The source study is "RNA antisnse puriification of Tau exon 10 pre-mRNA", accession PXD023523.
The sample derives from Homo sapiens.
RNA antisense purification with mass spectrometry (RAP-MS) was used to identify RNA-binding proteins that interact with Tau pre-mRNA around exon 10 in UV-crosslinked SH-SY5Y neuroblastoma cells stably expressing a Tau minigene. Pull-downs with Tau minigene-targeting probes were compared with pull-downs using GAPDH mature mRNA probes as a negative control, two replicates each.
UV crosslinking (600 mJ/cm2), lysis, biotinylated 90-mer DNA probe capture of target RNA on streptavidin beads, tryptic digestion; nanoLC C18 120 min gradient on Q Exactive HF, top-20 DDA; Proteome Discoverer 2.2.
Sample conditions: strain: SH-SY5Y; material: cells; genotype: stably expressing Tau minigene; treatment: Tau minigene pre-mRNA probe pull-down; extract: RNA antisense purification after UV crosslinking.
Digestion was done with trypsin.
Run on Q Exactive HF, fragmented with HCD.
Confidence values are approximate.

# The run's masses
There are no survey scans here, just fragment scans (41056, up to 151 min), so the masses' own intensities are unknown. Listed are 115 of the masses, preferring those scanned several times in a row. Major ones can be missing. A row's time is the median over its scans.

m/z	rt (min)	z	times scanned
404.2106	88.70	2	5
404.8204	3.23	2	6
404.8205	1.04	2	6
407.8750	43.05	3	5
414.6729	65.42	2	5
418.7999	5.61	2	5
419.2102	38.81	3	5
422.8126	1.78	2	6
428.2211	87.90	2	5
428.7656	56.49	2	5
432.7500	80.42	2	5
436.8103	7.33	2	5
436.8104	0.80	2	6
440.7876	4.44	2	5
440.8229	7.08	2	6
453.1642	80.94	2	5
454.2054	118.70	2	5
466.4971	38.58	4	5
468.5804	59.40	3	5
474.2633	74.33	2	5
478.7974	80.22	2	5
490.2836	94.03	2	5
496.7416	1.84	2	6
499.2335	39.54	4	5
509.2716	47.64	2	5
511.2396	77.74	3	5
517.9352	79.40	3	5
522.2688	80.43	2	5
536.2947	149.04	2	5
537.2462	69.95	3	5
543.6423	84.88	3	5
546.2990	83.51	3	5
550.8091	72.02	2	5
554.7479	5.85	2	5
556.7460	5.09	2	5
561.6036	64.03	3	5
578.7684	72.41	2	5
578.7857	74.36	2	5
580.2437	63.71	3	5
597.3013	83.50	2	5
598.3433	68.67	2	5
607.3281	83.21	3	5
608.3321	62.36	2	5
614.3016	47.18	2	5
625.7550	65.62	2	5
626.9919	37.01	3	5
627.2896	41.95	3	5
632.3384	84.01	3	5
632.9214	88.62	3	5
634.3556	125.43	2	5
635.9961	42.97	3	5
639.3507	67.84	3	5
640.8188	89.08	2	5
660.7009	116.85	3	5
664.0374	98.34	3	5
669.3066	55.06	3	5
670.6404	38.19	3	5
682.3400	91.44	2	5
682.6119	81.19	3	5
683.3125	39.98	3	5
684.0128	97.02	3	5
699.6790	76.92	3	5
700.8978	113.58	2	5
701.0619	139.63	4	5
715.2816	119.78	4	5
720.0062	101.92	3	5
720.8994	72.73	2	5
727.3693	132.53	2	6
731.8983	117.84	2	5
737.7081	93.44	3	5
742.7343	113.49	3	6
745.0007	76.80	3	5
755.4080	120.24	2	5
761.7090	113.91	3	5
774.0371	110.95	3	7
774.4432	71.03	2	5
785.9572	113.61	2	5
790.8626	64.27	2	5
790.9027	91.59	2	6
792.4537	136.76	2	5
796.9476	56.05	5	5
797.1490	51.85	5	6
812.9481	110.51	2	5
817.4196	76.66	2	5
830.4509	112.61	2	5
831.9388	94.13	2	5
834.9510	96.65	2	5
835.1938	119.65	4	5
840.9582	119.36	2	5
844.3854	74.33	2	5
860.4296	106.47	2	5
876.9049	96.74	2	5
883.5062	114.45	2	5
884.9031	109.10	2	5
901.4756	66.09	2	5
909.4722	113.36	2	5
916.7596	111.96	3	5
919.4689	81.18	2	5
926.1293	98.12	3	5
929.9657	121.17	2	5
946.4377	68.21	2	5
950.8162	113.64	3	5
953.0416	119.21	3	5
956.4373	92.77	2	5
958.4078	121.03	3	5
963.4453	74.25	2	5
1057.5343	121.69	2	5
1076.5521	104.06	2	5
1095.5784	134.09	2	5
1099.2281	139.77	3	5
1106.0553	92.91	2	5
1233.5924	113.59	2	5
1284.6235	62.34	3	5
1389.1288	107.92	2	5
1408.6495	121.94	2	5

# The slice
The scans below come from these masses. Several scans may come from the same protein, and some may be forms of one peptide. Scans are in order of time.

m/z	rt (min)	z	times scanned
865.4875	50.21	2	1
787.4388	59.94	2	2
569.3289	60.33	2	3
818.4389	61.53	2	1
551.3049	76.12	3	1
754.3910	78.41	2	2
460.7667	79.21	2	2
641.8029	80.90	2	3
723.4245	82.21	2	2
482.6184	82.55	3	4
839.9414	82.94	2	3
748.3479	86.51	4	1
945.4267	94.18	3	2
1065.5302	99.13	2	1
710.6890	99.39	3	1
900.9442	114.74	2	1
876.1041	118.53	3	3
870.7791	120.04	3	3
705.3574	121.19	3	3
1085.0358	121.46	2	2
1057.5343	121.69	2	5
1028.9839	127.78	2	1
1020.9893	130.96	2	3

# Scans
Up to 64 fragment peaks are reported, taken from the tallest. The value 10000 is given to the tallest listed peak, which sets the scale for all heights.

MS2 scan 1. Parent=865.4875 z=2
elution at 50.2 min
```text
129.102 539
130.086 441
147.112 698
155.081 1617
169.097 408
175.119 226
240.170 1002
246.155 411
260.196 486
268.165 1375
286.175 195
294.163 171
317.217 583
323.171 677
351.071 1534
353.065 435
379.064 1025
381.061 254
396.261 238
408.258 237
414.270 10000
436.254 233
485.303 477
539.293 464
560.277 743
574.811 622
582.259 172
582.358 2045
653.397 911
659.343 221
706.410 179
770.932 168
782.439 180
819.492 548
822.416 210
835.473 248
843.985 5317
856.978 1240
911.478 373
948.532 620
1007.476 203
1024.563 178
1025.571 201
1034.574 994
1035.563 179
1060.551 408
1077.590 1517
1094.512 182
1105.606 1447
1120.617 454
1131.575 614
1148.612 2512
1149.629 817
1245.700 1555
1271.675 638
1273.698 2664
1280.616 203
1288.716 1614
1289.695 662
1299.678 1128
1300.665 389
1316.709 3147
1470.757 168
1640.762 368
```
Peak labels: y1 +K at 147.11, y2 +I at 260.20, y3 +G at 317.22, y4 +P at 414.27, y5 +A at 485.30, y6 +P at 582.36, y7 +A at 653.40, y8 +E at 782.44, y9 +E at 911.48, y10 +I at 1024.56, b2 +RH at 294.16, b5 +QK(+43.01)I at 706.41, b6 +I at 819.49, b7 +E at 948.53, b8 +E at 1077.59, b8^2 at 539.29, b9 +A at 1148.61, b9^2 at 574.81, b11 +PA at 1316.71, y1-18 at 129.10, y1-17 at 130.09, y4-18 at 396.26, y11-17 at 1120.62, b8-17 at 1060.55, b9-17 at 1131.58, b11-17 at 1299.68, a11 at 1288.72, precursor-17^2 at 856.98, int. PG at 155.08, int. AP at 169.10, int. PGI at 268.17, int. PAPG at 323.17, int. PAPGI at 436.25, y10 isotope at 1025.57
Proposed sequence: RHQK(+43.01)IIEEAPAPGIK
Conf.: highly likely, 90%

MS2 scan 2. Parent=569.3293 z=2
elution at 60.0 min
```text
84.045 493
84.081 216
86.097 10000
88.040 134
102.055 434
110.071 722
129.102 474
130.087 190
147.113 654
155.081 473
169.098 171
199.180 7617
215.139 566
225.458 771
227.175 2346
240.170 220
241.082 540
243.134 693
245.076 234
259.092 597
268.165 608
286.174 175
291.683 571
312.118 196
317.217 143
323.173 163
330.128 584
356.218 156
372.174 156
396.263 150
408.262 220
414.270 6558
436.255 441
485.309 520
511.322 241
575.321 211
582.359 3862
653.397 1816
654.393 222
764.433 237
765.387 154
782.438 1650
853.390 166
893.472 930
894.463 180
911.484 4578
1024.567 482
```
Against scan 1, this peptide measures about 592.32 Da lighter. The peaks in common include that scan's y3, y4, y5, y6, y7, y8, y9 and y10. Moved by the same mass: that scan's b6 to 227.18 (b2 here), b7 to 356.22 (b3 here).
Peak labels: y1 +K at 147.11, y3 +GI at 317.22, y4 +P at 414.27, y5 +A at 485.31, y6 +P at 582.36, y6^2 at 291.68, y7 +A at 653.40, y8 +E at 782.44, y9 +E at 911.48, y10 +I at 1024.57, b2 +II at 227.18, b3 +E at 356.22, y1-18 at 129.10, y1-17 at 130.09, y4-18 at 396.26, y8-18 at 764.43, y9-18 at 893.47, y9-17 at 894.46, a2 at 199.18, int. PG at 155.08, int. AP at 169.10, int. IE-28 at 215.14, int. EE-18 at 241.08, int. IE at 243.13, int. EE at 259.09, int. PGI at 268.17, int. EEA-18 at 312.12, int. PAPG at 323.17, int. EEA at 330.13, int. IEE at 372.17, int. PAPGI at 436.26, Imm-E-18 at 84.05, Imm-K-17 at 84.08, Imm-L/I at 86.10, Imm-E at 102.06
Proposed sequence: IIEEAPAPGIK
Conf.: almost certain, 99%

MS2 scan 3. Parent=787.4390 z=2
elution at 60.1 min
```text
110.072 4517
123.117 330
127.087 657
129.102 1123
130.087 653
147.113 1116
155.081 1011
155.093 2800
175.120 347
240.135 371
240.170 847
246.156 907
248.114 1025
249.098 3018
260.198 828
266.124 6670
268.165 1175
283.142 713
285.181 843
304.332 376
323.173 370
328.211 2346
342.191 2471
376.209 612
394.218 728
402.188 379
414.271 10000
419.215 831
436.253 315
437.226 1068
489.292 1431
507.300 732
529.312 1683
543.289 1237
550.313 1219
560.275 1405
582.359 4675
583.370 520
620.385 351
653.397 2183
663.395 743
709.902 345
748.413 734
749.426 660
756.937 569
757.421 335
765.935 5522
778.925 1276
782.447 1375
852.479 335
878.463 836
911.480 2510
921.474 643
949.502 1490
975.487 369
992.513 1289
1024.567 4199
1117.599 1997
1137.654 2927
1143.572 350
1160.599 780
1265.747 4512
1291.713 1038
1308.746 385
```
Against scan 1, the neutral mass is about 156.10 Da lighter. Recurring here: scan 1's y1, y2, y4, y6, y7, y8, y9 and y10. Shifted by that mass: scan 1's b5 to 550.31 (b4 here), b6 to 663.40 (b5 here), b8 to 921.47 (b7 here), b9 to 992.51 (b8 here), b11 to 1160.60 (b10 here).
Peak labels: y1 +K at 147.11, y2 +I at 260.20, y4 +PG at 414.27, y6 +PA at 582.36, y7 +A at 653.40, y8 +E at 782.45, y9 +E at 911.48, y10 +I at 1024.57, y11 +I at 1137.65, y12 +K(+43.01) at 1308.75, b2 +HQ at 266.12, b3 +K(+43.01) at 437.23, b4 +I at 550.31, b5 +I at 663.40, b7 +EE at 921.47, b8 +A at 992.51, b10 +PA at 1160.60, y1-18 at 129.10, y1-17 at 130.09, y12-17 at 1291.71, y13-18^2 at 709.90, b2-18 at 248.11, b2-17 at 249.10, b3-18 at 419.22, b8-17 at 975.49, b10-17 at 1143.57, precursor-17^2 at 778.93, int. PG-28 at 127.09, int. PG at 155.08, int. APA at 240.14, int. PGI at 268.17, int. PAPG at 323.17, int. PAPGI at 436.25, Imm-H at 110.07
Proposed sequence: HQK(+43.01)IIEEAPAPGIK
Conf.: highly likely, 90%

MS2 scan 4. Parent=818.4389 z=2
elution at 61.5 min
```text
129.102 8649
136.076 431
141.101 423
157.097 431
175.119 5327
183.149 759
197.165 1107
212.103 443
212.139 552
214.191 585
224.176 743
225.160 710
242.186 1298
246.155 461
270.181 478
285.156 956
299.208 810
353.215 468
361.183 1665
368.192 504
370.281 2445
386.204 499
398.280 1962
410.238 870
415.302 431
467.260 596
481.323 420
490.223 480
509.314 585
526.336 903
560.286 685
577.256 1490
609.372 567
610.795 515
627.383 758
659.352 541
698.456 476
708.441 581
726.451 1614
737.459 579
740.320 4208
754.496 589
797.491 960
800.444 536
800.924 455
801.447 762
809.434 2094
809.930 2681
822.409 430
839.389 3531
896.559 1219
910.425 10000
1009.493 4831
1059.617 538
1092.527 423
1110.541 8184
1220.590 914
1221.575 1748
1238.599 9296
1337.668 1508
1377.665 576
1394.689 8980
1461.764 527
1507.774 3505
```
Peak labels: y1 +R at 175.12, y3 +AD at 361.18, y4 +E at 490.22, y5 +S at 577.26, y6 +Y at 740.32, y7 +V at 839.39, y8 +A at 910.43, y9 +V at 1009.49, y10 +T at 1110.54, y11 +Q at 1238.60, y12 +V at 1337.67, y13 +G at 1394.69, y14 +L at 1507.77, b2 +KL at 242.19, b3 +G at 299.21, b4 +V at 398.28, b5 +Q at 526.34, b6 +T at 627.38, b7 +V at 726.45, b8 +A at 797.49, b9 +V at 896.56, b10 +Y at 1059.62, b14 at 1461.76, y10-18 at 1092.53, y11-18 at 1220.59, y11-17 at 1221.58, y11-18^2 at 610.80, y13-17 at 1377.67, b2-18 at 224.18, b2-17 at 225.16, b6-18 at 609.37, b7-18 at 708.44, a2 at 214.19, a4 at 370.28, a7 at 698.46, precursor-18^2 at 809.43, precursor-17^2 at 809.93, int. GV-28 at 129.10, int. GV at 157.10, int. LGV at 270.18, int. GVQ at 285.16, int. GVQT at 386.20, Imm-Y at 136.08
Proposed sequence: KLGVQTVAVYSEADR
Conf.: almost certain, 99%

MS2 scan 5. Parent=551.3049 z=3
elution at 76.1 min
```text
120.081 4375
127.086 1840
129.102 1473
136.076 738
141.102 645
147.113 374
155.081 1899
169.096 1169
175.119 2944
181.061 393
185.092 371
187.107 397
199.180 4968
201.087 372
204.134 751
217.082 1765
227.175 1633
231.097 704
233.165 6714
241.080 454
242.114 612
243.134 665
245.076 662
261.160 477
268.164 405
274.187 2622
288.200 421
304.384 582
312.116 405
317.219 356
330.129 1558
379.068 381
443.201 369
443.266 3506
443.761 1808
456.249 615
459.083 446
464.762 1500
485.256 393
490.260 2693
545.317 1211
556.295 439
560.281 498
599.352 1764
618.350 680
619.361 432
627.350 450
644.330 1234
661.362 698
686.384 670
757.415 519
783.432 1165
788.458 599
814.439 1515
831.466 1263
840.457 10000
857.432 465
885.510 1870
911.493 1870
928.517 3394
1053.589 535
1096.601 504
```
Relative to scan 2, this peptide measures about 514.25 Da heavier. Shared peaks include that scan's b2. Moved by the same mass: that scan's y1 to 661.36 (y5 here), y3 to 831.47 (y7 here), y4 to 928.52 (y8 here), y6 to 1096.60 (y10 here).
Peak labels: y1 +R at 175.12, y2 +V at 274.19, y4 +SE at 490.26, y5 +K(+43.01) at 661.36, y7 +GI at 831.47, y8 +P at 928.52, y8^2 at 464.76, y10 +PA at 1096.60, b2 +II at 227.18, b4 +EE at 485.26, b5 +A at 556.30, y5-17 at 644.33, y6-17 at 757.42, y7-17 at 814.44, y8-17 at 911.49, y8-17^2 at 456.25, a2 at 199.18, int. PGI at 268.16, int. EEA-18 at 312.12, int. EEA at 330.13
Proposed sequence: IIEEAPAPGIK(+43.01)SEVR
Conf.: highly likely, 90%

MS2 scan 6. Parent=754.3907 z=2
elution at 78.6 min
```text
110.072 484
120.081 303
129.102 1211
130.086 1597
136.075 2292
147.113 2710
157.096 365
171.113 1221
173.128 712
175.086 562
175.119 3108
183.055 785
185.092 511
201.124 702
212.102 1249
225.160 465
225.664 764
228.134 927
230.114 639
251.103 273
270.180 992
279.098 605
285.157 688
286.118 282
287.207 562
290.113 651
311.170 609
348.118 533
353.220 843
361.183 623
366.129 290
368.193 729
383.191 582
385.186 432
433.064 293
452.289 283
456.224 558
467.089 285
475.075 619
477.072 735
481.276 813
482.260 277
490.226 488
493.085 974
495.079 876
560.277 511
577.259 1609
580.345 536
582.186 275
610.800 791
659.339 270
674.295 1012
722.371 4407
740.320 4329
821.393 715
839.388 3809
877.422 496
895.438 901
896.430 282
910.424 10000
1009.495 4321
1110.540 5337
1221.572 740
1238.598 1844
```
Compared with scan 4, the neutral mass is about 128.10 Da lighter. Shared peaks include scan 4's y4, y5, y6, y7, y8, y9, y10 and y11. Moved by the same mass: scan 4's b3 to 171.11 (b2 here), b4 to 270.18 (b3 here).
Peak labels: y1 +R at 175.12, y3 +AD at 361.18, y4 +E at 490.23, y5 +S at 577.26, y6 +Y at 740.32, y7 +V at 839.39, y8 +A at 910.42, y9 +V at 1009.50, y10 +T at 1110.54, y11 +Q at 1238.60, b2 +LG at 171.11, b3 +V at 270.18, y11-17 at 1221.57, y11-18^2 at 610.80, b5-18 at 481.28, b5-17 at 482.26, b6-18 at 580.35, int. GV-28 at 129.10, int. GV at 157.10, int. TV-28 at 173.13, int. TV at 201.12, int. QT-18 at 212.10, int. VQ at 228.13, int. QT at 230.11, int. YS at 251.10, int. GVQ at 285.16, Imm-Y at 136.08
Proposed sequence: LGVQTVAVYSEADR
Conf.: almost certain, 99%

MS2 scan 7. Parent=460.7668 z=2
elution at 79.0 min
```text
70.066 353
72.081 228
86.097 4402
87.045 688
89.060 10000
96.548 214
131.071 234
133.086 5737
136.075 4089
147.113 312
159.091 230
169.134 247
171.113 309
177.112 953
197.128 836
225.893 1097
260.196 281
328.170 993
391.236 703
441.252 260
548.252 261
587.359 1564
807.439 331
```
Peak labels: y1 +K at 147.11, y2 +I at 260.20, y3 +M at 391.24, y5 +PV at 587.36, y7 +GY at 807.44, b2 +IG at 171.11, int. PVM at 328.17, int. PVMI at 441.25, Imm-P at 70.07, Imm-V at 72.08, Imm-L/I at 86.10, Imm-Y at 136.08
Proposed sequence: IGYPVMIK
Conf.: almost certain, 99%

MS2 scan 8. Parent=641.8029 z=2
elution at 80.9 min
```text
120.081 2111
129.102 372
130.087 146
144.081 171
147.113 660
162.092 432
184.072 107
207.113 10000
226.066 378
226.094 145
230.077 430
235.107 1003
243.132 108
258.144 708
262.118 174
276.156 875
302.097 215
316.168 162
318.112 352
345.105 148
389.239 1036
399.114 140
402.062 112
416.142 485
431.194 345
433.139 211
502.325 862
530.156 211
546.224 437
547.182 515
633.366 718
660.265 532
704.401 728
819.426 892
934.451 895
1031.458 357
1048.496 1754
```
Peak labels: y1 +K at 147.11, y2 +E at 276.16, y3 +I at 389.24, y4 +L at 502.33, y5 +M at 633.37, y6 +A at 704.40, y7 +D at 819.43, y8 +D at 934.45, y9 +N at 1048.50, b2 +SF at 235.11, y1-18 at 129.10, y1-17 at 130.09, y2-18 at 258.14, a2 at 207.11, int. ND at 230.08, int. IE at 243.13, int. FN at 262.12, int. DDA at 302.10, int. AML at 316.17, int. DAM at 318.11, int. NDD at 345.11, int. NDDA at 416.14, int. DAML at 431.19, int. DDAM at 433.14, Imm-F at 120.08
Proposed sequence: SFNDDAMLIEK
Conf.: almost certain, 99%

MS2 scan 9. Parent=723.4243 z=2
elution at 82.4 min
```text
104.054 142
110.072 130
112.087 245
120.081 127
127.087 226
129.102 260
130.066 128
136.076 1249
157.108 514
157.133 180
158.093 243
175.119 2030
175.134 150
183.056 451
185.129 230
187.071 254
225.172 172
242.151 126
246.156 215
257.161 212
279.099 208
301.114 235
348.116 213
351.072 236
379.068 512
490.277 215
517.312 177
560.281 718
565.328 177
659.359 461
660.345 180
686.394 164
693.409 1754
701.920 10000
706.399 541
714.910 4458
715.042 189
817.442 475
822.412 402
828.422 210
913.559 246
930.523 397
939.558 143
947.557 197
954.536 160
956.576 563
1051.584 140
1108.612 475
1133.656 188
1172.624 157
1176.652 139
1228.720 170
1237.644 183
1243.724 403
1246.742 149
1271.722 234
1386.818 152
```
Peak labels: y1 +R at 175.12, y8 at 956.58, y10 +GY at 1176.65, b4 at 490.28, b6 +PV at 686.39, b7 +M at 817.44, b8 +I at 930.52, b11 +K(+43.01)AV at 1271.72, y1-18 at 157.11, y1-17 at 158.09, y2-17 at 257.16, y8-17 at 939.56, precursor-17^2 at 714.91, Imm-M at 104.05, Imm-R-17 at 112.09, Imm-Y at 136.08
Proposed sequence: RIGYPVMIK(+43.01)AVR
Conf.: highly likely, 90%

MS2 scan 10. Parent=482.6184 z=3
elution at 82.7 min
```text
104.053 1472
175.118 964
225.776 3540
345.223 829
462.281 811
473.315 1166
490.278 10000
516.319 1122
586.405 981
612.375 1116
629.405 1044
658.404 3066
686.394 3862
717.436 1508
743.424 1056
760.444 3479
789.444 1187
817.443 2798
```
Same neutral mass as scan 9, in a different charge state and at about the same time. Recurring here: scan 9's b4, b6, b7 and y1.
Peak labels: y1 +R at 175.12, y3 +AV at 345.22, y4 +K(+43.01) at 516.32, y5 +I at 629.41, y6 +M at 760.44, b4 at 490.28, b6 +PV at 686.39, b7 +M at 817.44, y5-17 at 612.38, y6-17 at 743.42, a4 at 462.28, a6 at 658.40, a7 at 789.44, Imm-M at 104.05
Proposed sequence: RIGYPVMIK(+43.01)AVR
Conf.: highly likely, 85%
Other candidates: something unlisted - less likely, 15%

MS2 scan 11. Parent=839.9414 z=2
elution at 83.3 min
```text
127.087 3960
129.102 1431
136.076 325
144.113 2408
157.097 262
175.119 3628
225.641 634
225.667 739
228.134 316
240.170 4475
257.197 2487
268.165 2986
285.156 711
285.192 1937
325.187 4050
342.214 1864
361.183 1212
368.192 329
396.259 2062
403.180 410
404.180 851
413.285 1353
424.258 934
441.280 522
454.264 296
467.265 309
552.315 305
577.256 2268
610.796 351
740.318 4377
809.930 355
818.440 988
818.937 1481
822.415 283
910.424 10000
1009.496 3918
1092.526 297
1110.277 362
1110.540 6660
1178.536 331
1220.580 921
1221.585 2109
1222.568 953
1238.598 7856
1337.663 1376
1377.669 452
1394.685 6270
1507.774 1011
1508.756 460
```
Against scan 4, the neutral mass is about 43.01 Da heavier. Shared peaks include scan 4's y6, y8, y9, y10, y11, y12, y13 and y14. Moved by the same mass: that scan's b2 to 285.19, b3 to 342.21, b4 to 441.28.
Peak labels: y1 +R at 175.12, y3 +AD at 361.18, y5 +SE at 577.26, y6 +Y at 740.32, y8 +AV at 910.42, y9 +V at 1009.50, y10 +T at 1110.54, y11 +Q at 1238.60, y12 +V at 1337.66, y13 +G at 1394.69, y14 +L at 1507.77, b2 +K(+43.01)L at 285.19, b3 +G at 342.21, b4 +V at 441.28, y10-18 at 1092.53, y11-18 at 1220.58, y11-17 at 1221.59, y11-18^2 at 610.80, y13-17 at 1377.67, b2-17 at 268.17, b3-17 at 325.19, b4-17 at 424.26, b5-17 at 552.32, a1 at 144.11, a2 at 257.20, a4 at 413.29, int. GV-28 at 129.10, int. GV at 157.10, int. VQ at 228.13, int. GVQ at 285.16, Imm-Y at 136.08
Proposed sequence: K(+43.01)LGVQTVAVYSEADR
Conf.: highly likely, 90%

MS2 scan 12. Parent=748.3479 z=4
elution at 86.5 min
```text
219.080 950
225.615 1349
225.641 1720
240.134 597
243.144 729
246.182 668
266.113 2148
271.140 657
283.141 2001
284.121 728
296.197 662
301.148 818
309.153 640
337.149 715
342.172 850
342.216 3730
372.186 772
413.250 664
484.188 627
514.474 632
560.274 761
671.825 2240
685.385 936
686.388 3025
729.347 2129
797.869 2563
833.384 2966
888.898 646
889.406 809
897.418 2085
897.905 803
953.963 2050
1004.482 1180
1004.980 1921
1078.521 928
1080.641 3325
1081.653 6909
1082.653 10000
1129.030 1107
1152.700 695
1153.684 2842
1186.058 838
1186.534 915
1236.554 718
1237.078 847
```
Peak labels: y12^2 at 671.83, y13^2 +D at 729.35, y14^2 +H at 797.87, y15^2 +A at 833.38, y16^2 +Q at 897.42, y17^2 +L at 953.96, y18^2 +T at 1004.48, y21^2 +DTF at 1186.06, b2 +EK(+43.01) at 301.15, b3 +A at 372.19, b15^2 at 888.90, b2-18 at 283.14, b2-17 at 284.12, b15^2 isotope at 889.41, y18^2 isotope at 1004.98
Proposed sequence: EK(+43.01)AM(+15.99)TDTFTLQAHDQFSPFSSSSGRR
Conf.: less likely, 35%
Other candidates: (+43.01)-EKAM(+15.99)TDTFTLQAHDQFSPFSSSSGRR - less likely, 5%; something unlisted - about even, 60%
Localization is not certain.

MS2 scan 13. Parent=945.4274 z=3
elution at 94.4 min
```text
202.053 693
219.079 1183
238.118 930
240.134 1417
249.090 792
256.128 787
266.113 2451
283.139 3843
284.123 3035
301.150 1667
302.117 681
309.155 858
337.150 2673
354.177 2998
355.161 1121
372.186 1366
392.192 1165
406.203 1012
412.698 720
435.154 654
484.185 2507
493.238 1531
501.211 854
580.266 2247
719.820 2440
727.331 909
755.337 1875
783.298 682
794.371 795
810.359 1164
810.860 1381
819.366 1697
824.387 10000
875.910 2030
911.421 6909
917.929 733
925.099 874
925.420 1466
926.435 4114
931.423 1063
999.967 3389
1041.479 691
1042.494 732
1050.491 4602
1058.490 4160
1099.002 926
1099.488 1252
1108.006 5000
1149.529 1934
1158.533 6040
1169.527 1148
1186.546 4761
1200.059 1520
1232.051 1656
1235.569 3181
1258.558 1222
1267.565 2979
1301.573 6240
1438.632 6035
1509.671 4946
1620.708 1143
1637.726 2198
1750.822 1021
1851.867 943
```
Peak labels: y4 at 406.20, y5 +S at 493.24, y6 +S at 580.27, y7 +F at 727.33, y8 +P at 824.39, y8^2 at 412.70, y9 +S at 911.42, y10 +F at 1058.49, y11 +Q at 1186.55, y12 +D at 1301.57, y13 +H at 1438.63, y13^2 at 719.82, y14 +A at 1509.67, y14^2 at 755.34, y15 +Q at 1637.73, y15^2 at 819.37, y16 +L at 1750.82, y16^2 at 875.91, y17 +T at 1851.87, y17^2 at 926.44, y18^2 +F at 999.97, y19^2 +T at 1050.49, y20^2 +D at 1108.01, y21^2 +T at 1158.53, y22^2 +M(+15.99) at 1232.05, y23^2 +A at 1267.57, b2 +EK(+43.01) at 301.15, b3 +A at 372.19, b22^2 at 1258.56, y5-18^2 at 238.12, y11-17 at 1169.53, y15-17 at 1620.71, y15-18^2 at 810.36, y15-17^2 at 810.86, y17-17^2 at 917.93, y20-18^2 at 1099.00, y20-17^2 at 1099.49, y21-18^2 at 1149.53, y23-64^2 at 1235.57, b2-18 at 283.14, b2-17 at 284.12, b3-18 at 354.18, b3-17 at 355.16, b4-18 at 501.21, int. AM(+15.99) at 219.08, int. M(+15.99)T at 249.09, int. AM(+15.99)TD at 435.15
Proposed sequence: EK(+43.01)AM(+15.99)TDTFTLQAHDQFSPFSSSSGR
Conf.: highly likely, 90%

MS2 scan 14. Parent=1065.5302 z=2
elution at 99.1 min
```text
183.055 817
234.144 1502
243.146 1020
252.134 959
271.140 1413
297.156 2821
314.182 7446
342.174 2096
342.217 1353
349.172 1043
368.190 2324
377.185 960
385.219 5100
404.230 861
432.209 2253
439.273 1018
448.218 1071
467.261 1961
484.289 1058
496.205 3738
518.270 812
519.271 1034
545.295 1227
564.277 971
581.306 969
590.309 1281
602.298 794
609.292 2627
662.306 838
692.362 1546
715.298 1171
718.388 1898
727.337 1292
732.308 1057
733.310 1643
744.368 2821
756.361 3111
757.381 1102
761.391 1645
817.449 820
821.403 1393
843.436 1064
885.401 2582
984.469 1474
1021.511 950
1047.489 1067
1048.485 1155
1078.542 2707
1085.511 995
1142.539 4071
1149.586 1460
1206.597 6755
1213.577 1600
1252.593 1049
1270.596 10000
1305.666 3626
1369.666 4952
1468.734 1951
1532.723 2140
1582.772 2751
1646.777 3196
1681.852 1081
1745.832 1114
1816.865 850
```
Peak labels: y2 +SK at 234.14, y3 +D at 349.17, y4 +M(+15.99) at 496.21, y5 +I at 609.29, y6 +F at 756.36, y7 +E at 885.40, y8 +V at 984.47, y9 +T at 1085.51, y10 +G at 1142.54, y11 +A at 1213.58, y12 +G at 1270.60, y13 +V at 1369.67, y14 +Y at 1532.72, y15 +N at 1646.78, y16 +V at 1745.83, y17 +A at 1816.87, b3 +AAK(+43.01) at 314.18, b4 +A at 385.22, b5 +V at 484.29, b7 +NY at 761.39, y4-64 at 432.21, y5-64 at 545.30, y6-64 at 692.36, y7-64 at 821.40, y10-64 at 1078.54, y12-64 at 1206.60, y12-18 at 1252.59, y13-64 at 1305.67, y14-64 at 1468.73, y15-64 at 1582.77, b3-17 at 297.16, b4-17 at 368.19, b5-17 at 467.26, b6-17 at 581.31, b7-17 at 744.37, b8-17 at 843.44, int. AK(+43.01) at 243.15, int. AVNY at 448.22
Proposed sequence: AAK(+43.01)AVNYVGAGTVEFIM(+15.99)DSK
Conf.: highly likely, 90%

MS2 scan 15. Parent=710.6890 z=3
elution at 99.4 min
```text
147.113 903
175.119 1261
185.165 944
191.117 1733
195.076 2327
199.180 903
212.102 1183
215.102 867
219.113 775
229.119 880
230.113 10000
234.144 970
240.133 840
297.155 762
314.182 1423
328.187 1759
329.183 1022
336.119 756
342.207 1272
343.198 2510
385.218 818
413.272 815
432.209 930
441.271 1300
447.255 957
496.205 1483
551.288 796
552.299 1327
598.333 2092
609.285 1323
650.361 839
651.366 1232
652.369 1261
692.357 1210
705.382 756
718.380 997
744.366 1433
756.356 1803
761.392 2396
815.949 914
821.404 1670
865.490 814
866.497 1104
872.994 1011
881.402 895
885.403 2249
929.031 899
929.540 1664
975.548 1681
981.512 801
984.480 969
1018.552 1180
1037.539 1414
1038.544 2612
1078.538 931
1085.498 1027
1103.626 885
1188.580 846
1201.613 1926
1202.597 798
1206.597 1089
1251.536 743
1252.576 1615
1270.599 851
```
Same neutral mass as scan 14, in a different charge state and at about the same time. Shared peaks include that scan's y2, y4, y5, y6, y7, y8, y9 and y12.
Peak labels: y1 +K at 147.11, y2 +S at 234.14, y4 +M(+15.99)D at 496.21, y5 +I at 609.29, y6 +F at 756.36, y7 +E at 885.40, y8 +V at 984.48, y9 +T at 1085.50, y12 +GAG at 1270.60, b3 +AAK(+43.01) at 314.18, b4 +A at 385.22, b6 +VN at 598.33, b7 +Y at 761.39, y4-64 at 432.21, y6-64 at 692.36, y7-64 at 821.40, y10-64 at 1078.54, y12-64 at 1206.60, y12-18 at 1252.58, b3-17 at 297.16, b7-17 at 744.37, int. AGT-18 at 212.10, int. AGT at 230.11, int. AGTV at 329.18
Proposed sequence: AAK(+43.01)AVNYVGAGTVEFIM(+15.99)DSK
Conf.: more likely than not, 80%
Other candidates: (+43.01)-AAKAVNYVGAGTVEFIM(+15.99)DSK - less likely, 5%
Localization is not certain.

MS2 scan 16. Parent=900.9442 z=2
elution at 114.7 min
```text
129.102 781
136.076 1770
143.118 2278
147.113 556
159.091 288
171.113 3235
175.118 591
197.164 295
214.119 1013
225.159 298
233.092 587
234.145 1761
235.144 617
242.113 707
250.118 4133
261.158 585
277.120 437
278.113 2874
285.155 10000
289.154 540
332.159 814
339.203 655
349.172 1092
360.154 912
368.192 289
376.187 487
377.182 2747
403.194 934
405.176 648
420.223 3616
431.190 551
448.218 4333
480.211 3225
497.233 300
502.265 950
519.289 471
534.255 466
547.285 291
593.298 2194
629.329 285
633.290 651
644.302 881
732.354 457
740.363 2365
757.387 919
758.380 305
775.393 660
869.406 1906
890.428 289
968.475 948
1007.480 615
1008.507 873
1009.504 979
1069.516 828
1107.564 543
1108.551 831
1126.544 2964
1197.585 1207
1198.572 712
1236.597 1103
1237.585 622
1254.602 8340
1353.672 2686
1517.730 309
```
Peak labels: y1 +K at 147.11, y2 +S at 234.15, y3 +D at 349.17, y4 +M at 480.21, y5 +I at 593.30, y6 +F at 740.36, y7 +E at 869.41, y8 +V at 968.48, y9 +T at 1069.52, y10 +G at 1126.54, y11 +A at 1197.59, y12 +G at 1254.60, y13 +V at 1353.67, b2 +AV at 171.11, b3 +N at 285.16, b4 +Y at 448.22, b5 +V at 547.29, y1-18 at 129.10, y12-18 at 1236.60, y12-17 at 1237.59, b4-17 at 431.19, a2 at 143.12, a4 at 420.22, a5 at 519.29, int. VN at 214.12, int. NY-28 at 250.12, int. FI at 261.16, int. EF at 277.12, int. NY at 278.11, int. VEF at 376.19, int. VNY at 377.18, Imm-Y at 136.08
Proposed sequence: AVNYVGAGTVEFIMDSK
Conf.: almost certain, 99%

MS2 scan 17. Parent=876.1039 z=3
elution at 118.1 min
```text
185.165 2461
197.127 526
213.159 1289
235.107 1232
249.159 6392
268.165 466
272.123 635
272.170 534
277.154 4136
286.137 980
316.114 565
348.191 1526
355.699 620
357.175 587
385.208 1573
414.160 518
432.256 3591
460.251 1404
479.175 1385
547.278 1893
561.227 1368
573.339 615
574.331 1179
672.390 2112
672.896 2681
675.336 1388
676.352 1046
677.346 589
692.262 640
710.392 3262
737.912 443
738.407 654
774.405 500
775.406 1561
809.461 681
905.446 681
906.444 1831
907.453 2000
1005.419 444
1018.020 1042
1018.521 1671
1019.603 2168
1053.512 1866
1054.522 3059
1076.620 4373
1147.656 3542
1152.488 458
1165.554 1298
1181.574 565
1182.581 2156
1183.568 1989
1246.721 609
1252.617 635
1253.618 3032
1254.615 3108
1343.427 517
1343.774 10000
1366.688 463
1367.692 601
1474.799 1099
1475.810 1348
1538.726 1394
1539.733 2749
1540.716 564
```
Peak labels: y2 +PR at 272.17, y4 +ST at 460.25, y5 +L at 573.34, y6 +H at 710.39, y6^2 at 355.70, y7 +V at 809.46, y9 +PL at 1019.60, y10 +G at 1076.62, y11 +A at 1147.66, y11^2 at 574.33, y12 +V at 1246.72, y13 +P at 1343.77, y13^2 at 672.39, y14 +M at 1474.80, y14^2 at 737.91, y19^2 at 1018.02, b2 +IY at 277.15, b3 +A at 348.19, b9 at 1005.42, b10 +F at 1152.49, a2 at 249.16, int. LV-28 at 185.17, int. PV at 197.13, int. LV at 213.16, int. YA at 235.11, int. PVA at 268.17, int. STP at 286.14, int. AED at 316.11, int. DPSN at 414.16, int. YAED at 479.18, int. PSNN(+0.98)F at 561.23, y13^2 isotope at 672.90, y14^2 isotope at 738.41, y19^2 isotope at 1018.52, y14 isotope at 1475.81
Proposed sequence: IYAEDPSNN(+0.98)FMPVAGPLVHLSTPR
Conf.: about even, 50%
Other candidates: IYAEDPSN(+0.98)NFMPVAGPLVHLSTPR - about even, 45%
Localization is not certain.

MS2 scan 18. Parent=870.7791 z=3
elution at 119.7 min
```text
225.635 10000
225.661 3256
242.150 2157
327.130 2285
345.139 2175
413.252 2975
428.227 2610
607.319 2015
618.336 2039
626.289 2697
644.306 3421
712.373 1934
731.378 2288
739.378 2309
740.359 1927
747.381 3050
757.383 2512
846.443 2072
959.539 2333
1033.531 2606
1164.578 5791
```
Peak labels: y4 at 618.34, y5 +E at 747.38, y6 +V at 846.44, y7 +L at 959.54, b2 +LQ at 242.15, b5 +VEH at 607.32, b9 at 1033.53, b10 +M at 1164.58
Proposed sequence: LQVEHPVTEMITGTDLVEW(+15.99)QLR
Conf.: less likely, 35%
Other candidates: something unlisted - more likely than not, 65%

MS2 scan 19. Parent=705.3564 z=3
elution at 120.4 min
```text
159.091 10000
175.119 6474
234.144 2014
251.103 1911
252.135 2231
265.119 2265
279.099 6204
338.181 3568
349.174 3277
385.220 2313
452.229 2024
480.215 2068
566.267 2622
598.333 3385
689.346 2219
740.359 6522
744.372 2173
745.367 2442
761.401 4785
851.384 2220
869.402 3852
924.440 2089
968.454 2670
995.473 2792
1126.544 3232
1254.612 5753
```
Relative to scan 14, this peptide measures about 16.00 Da lighter. The peaks in common include scan 14's b4, b7, y2 and y3. Moved by the same mass: scan 14's y4 to 480.22, y6 to 740.36, y7 to 869.40, y10 to 1126.54, y12 to 1254.61.
Peak labels: y2 +SK at 234.14, y3 +D at 349.17, y4 +M at 480.22, y6 +FI at 740.36, y7 +E at 869.40, y10 +GTV at 1126.54, y12 +GA at 1254.61, b4 at 385.22, b6 +VN at 598.33, b7 +Y at 761.40, y7-18 at 851.38, b7-17 at 744.37
Proposed sequence: AAK(+43.01)AVNYVGAGTVEFIMDSK
Conf.: more likely than not, 80%
Other candidates: (+43.01)-AAKAVNYVGAGTVEFIMDSK - less likely, 5%
Localization is not certain.

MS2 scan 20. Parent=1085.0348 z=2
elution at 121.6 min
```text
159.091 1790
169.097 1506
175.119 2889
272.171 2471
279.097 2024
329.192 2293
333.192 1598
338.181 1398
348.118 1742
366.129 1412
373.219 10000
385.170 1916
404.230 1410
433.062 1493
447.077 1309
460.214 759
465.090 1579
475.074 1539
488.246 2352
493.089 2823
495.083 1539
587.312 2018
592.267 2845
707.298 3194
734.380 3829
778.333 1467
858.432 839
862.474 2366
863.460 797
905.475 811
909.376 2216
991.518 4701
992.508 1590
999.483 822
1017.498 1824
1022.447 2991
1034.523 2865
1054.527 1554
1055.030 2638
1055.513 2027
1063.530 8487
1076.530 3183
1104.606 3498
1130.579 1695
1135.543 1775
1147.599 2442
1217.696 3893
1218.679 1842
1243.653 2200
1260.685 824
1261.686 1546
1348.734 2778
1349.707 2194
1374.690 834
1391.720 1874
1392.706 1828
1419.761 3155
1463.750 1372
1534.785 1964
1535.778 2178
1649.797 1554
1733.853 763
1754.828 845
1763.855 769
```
Peak labels: y1 +R at 175.12, y2 +P at 272.17, y3 +T at 373.22, y4 +D at 488.25, y5 +V at 587.31, y6 +F at 734.38, y7 +K(+43.01) at 905.48, y8 +E at 1034.52, y9 +I at 1147.60, y10 +L at 1260.69, y11 +M at 1391.72, b5 at 592.27, b6 +D at 707.30, b7 +A at 778.33, b8 +M at 909.38, b9 +L at 1022.45, b10 +I at 1135.54, y8-17 at 1017.50, y9-17 at 1130.58, y10-17 at 1243.65, y11-17 at 1374.69, b4-17 at 460.21, precursor-17^2 at 1076.53
Proposed sequence: KSFNDDAMLIEK(+43.01)FVDTPR
Conf.: highly likely, 90%

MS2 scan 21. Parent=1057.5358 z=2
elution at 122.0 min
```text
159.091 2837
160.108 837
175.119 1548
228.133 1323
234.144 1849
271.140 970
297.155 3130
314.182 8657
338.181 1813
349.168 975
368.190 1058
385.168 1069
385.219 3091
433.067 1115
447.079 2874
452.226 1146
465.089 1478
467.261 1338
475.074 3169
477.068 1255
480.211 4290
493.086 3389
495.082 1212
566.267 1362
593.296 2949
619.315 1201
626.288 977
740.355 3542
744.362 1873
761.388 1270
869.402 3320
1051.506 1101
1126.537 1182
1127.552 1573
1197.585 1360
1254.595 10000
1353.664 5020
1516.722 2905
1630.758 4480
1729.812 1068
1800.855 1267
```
Compared with scan 14, this peptide measures about 15.99 Da lighter. Recurring here: scan 14's b3, b4, b7, y2 and y3. Moved by the same mass: that scan's y4 to 480.21, y5 to 593.30, y6 to 740.36, y7 to 869.40, y10 to 1126.54.
Peak labels: y2 +SK at 234.14, y3 +D at 349.17, y4 +M at 480.21, y5 +I at 593.30, y6 +F at 740.36, y7 +E at 869.40, y10 +GTV at 1126.54, y11 +A at 1197.59, y12 +G at 1254.60, y13 +V at 1353.66, y14 +Y at 1516.72, y15 +N at 1630.76, y16 +V at 1729.81, y17 +A at 1800.86, b3 +AAK(+43.01) at 314.18, b4 +A at 385.22, b7 +VNY at 761.39, y9-18 at 1051.51, b3-17 at 297.16, b4-17 at 368.19, b5-17 at 467.26, b7-17 at 744.36, int. VGA at 228.13
Proposed sequence: AAK(+43.01)AVNYVGAGTVEFIMDSK
Conf.: highly likely, 90%

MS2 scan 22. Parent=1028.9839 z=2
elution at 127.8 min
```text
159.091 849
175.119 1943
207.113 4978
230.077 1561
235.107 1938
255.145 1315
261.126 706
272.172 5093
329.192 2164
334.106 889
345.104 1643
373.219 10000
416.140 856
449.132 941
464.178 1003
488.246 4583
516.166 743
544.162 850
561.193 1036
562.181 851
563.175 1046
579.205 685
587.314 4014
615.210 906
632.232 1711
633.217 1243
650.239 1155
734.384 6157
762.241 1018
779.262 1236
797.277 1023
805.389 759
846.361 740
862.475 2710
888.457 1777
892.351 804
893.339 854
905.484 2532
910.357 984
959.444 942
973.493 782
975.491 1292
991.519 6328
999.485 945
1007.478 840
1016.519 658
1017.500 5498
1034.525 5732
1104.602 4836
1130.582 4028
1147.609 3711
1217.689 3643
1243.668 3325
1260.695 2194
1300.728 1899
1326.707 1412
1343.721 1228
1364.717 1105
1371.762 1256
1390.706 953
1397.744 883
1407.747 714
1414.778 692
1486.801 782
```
Compared with scan 20, this peptide measures about 112.10 Da lighter. Recurring here: that scan's y3, y4, y5, y6, y7, y8, y9 and y10. Moved by the same mass: that scan's b8 to 797.28 (b7 here), b9 to 910.36 (b8 here).
Peak labels: y1 +R at 175.12, y2 +P at 272.17, y3 +T at 373.22, y4 +D at 488.25, y5 +V at 587.31, y6 +F at 734.38, y7 +K(+43.01) at 905.48, y8 +E at 1034.53, y9 +I at 1147.61, y10 +L at 1260.70, b2 +SF at 235.11, b4 +ND at 464.18, b5 +D at 579.21, b6 +A at 650.24, b7 +M(+15.99) at 797.28, b8 +L at 910.36, y2-17 at 255.15, y7-17 at 888.46, y8-18 at 1016.52, y8-17 at 1017.50, y9-17 at 1130.58, y10-17 at 1243.67, y11-17 at 1390.71, b5-18 at 561.19, b5-17 at 562.18, b6-18 at 632.23, b6-17 at 633.22, b7-18 at 779.26, b8-64 at 846.36, b8-18 at 892.35, b8-17 at 893.34, b9-64 at 959.44, a2 at 207.11, int. ND at 230.08, int. M(+15.99)L at 261.13, int. DAM(+15.99) at 334.11, int. NDD at 345.10, int. NDDA at 416.14, int. DDAM(+15.99) at 449.13
Proposed sequence: SFNDDAM(+15.99)LIEK(+43.01)FVDTPR
Conf.: highly likely, 90%

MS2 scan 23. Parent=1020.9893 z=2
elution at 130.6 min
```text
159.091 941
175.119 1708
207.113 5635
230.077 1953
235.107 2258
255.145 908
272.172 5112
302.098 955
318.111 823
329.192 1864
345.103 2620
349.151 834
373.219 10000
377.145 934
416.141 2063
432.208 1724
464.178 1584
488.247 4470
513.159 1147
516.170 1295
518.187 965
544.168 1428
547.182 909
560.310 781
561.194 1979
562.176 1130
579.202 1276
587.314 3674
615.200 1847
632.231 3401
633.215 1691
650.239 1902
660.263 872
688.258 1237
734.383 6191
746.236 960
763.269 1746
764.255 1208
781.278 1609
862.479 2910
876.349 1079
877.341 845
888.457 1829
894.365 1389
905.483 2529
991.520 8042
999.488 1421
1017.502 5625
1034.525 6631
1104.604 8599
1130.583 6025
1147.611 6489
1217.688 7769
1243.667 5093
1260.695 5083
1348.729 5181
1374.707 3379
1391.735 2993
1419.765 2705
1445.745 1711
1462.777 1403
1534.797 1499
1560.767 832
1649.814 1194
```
Relative to scan 22, this peptide measures about 15.99 Da lighter. Shared peaks include scan 22's y3, y4, y5, y6, y7, y8, y9 and y10. Moved by the same mass: that scan's b7 to 781.28, b8 to 894.37.
Peak labels: y1 +R at 175.12, y2 +P at 272.17, y3 +T at 373.22, y4 +D at 488.25, y5 +V at 587.31, y6 +F at 734.38, y7 +K(+43.01) at 905.48, y8 +E at 1034.53, y9 +I at 1147.61, y10 +L at 1260.70, y11 +M at 1391.74, y12 +A at 1462.78, b2 +SF at 235.11, b3 +N at 349.15, b4 +D at 464.18, b5 +D at 579.20, b6 +A at 650.24, b7 +M at 781.28, b8 +L at 894.37, y2-17 at 255.15, y7-17 at 888.46, y8-17 at 1017.50, y9-17 at 1130.58, y10-17 at 1243.67, y11-17 at 1374.71, y12-17 at 1445.75, y13-17 at 1560.77, b5-18 at 561.19, b5-17 at 562.18, b6-18 at 632.23, b6-17 at 633.22, b7-18 at 763.27, b7-17 at 764.26, b8-18 at 876.35, b8-17 at 877.34, a2 at 207.11, int. ND at 230.08, int. DDA at 302.10, int. DAM at 318.11, int. NDD at 345.10, int. FND at 377.15, int. NDDA at 416.14
Proposed sequence: SFNDDAMLIEK(+43.01)FVDTPR
Conf.: highly likely, 90%

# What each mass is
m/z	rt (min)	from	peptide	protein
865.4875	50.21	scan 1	RHQK(+43.01)IIEEAPAPGIK	MCCC1
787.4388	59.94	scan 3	HQK(+43.01)IIEEAPAPGIK	MCCC1
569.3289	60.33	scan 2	IIEEAPAPGIK	MCCC1
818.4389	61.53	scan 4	KLGVQTVAVYSEADR	MCCC1
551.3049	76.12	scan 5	IIEEAPAPGIK(+43.01)SEVR	MCCC1
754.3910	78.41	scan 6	LGVQTVAVYSEADR	MCCC1
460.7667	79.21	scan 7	IGYPVMIK	MCCC1 (or a close relative)
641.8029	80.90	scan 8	SFNDDAMLIEK	MCCC1
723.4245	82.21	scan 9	RIGYPVMIK(+43.01)AVR	MCCC1
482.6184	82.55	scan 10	RIGYPVMIK(+43.01)AVR	MCCC1
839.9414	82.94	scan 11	K(+43.01)LGVQTVAVYSEADR	MCCC1
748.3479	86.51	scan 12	EK(+43.01)AM(+15.99)TDTFTLQAHDQFSPFSSSSGRR (only a guess)	MCCC1, if the peptide is right
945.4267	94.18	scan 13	EK(+43.01)AM(+15.99)TDTFTLQAHDQFSPFSSSSGR	MCCC1
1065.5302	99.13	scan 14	AAK(+43.01)AVNYVGAGTVEFIM(+15.99)DSK	MCCC1
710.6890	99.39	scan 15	AAK(+43.01)AVNYVGAGTVEFIM(+15.99)DSK (site uncertain)	MCCC1
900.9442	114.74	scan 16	AVNYVGAGTVEFIMDSK	MCCC1
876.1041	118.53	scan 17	IYAEDPSNN(+0.98)FMPVAGPLVHLSTPR (site uncertain)	MCCC1
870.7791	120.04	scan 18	LQVEHPVTEMITGTDLVEW(+15.99)QLR (only a guess)	MCCC1, if the peptide is right
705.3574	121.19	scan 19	AAK(+43.01)AVNYVGAGTVEFIMDSK (site uncertain)	MCCC1
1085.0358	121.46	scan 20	KSFNDDAMLIEK(+43.01)FVDTPR	MCCC1
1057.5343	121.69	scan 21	AAK(+43.01)AVNYVGAGTVEFIMDSK	MCCC1
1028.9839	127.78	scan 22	SFNDDAM(+15.99)LIEK(+43.01)FVDTPR	MCCC1
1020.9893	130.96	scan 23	SFNDDAMLIEK(+43.01)FVDTPR	MCCC1

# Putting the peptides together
- Scans 1, 2, 3, 4, 5, 6, 7, 8, 9, 10, 11, 13, 14, 15, 16, 17, 19, 20, 21, 22 and 23: 15 peptides of Methylcrotonoyl-CoA carboxylase subunit alpha, mitochondrial (MCCC1, Q96RQ3). These scans cover residues 70-84, 197-208, 237-254, 281-299, 309-328, 386-409 and 519-543 of its 725 residues. 1 of the peptides could also come from a close relative. Scans 12 and 18 may belong here too.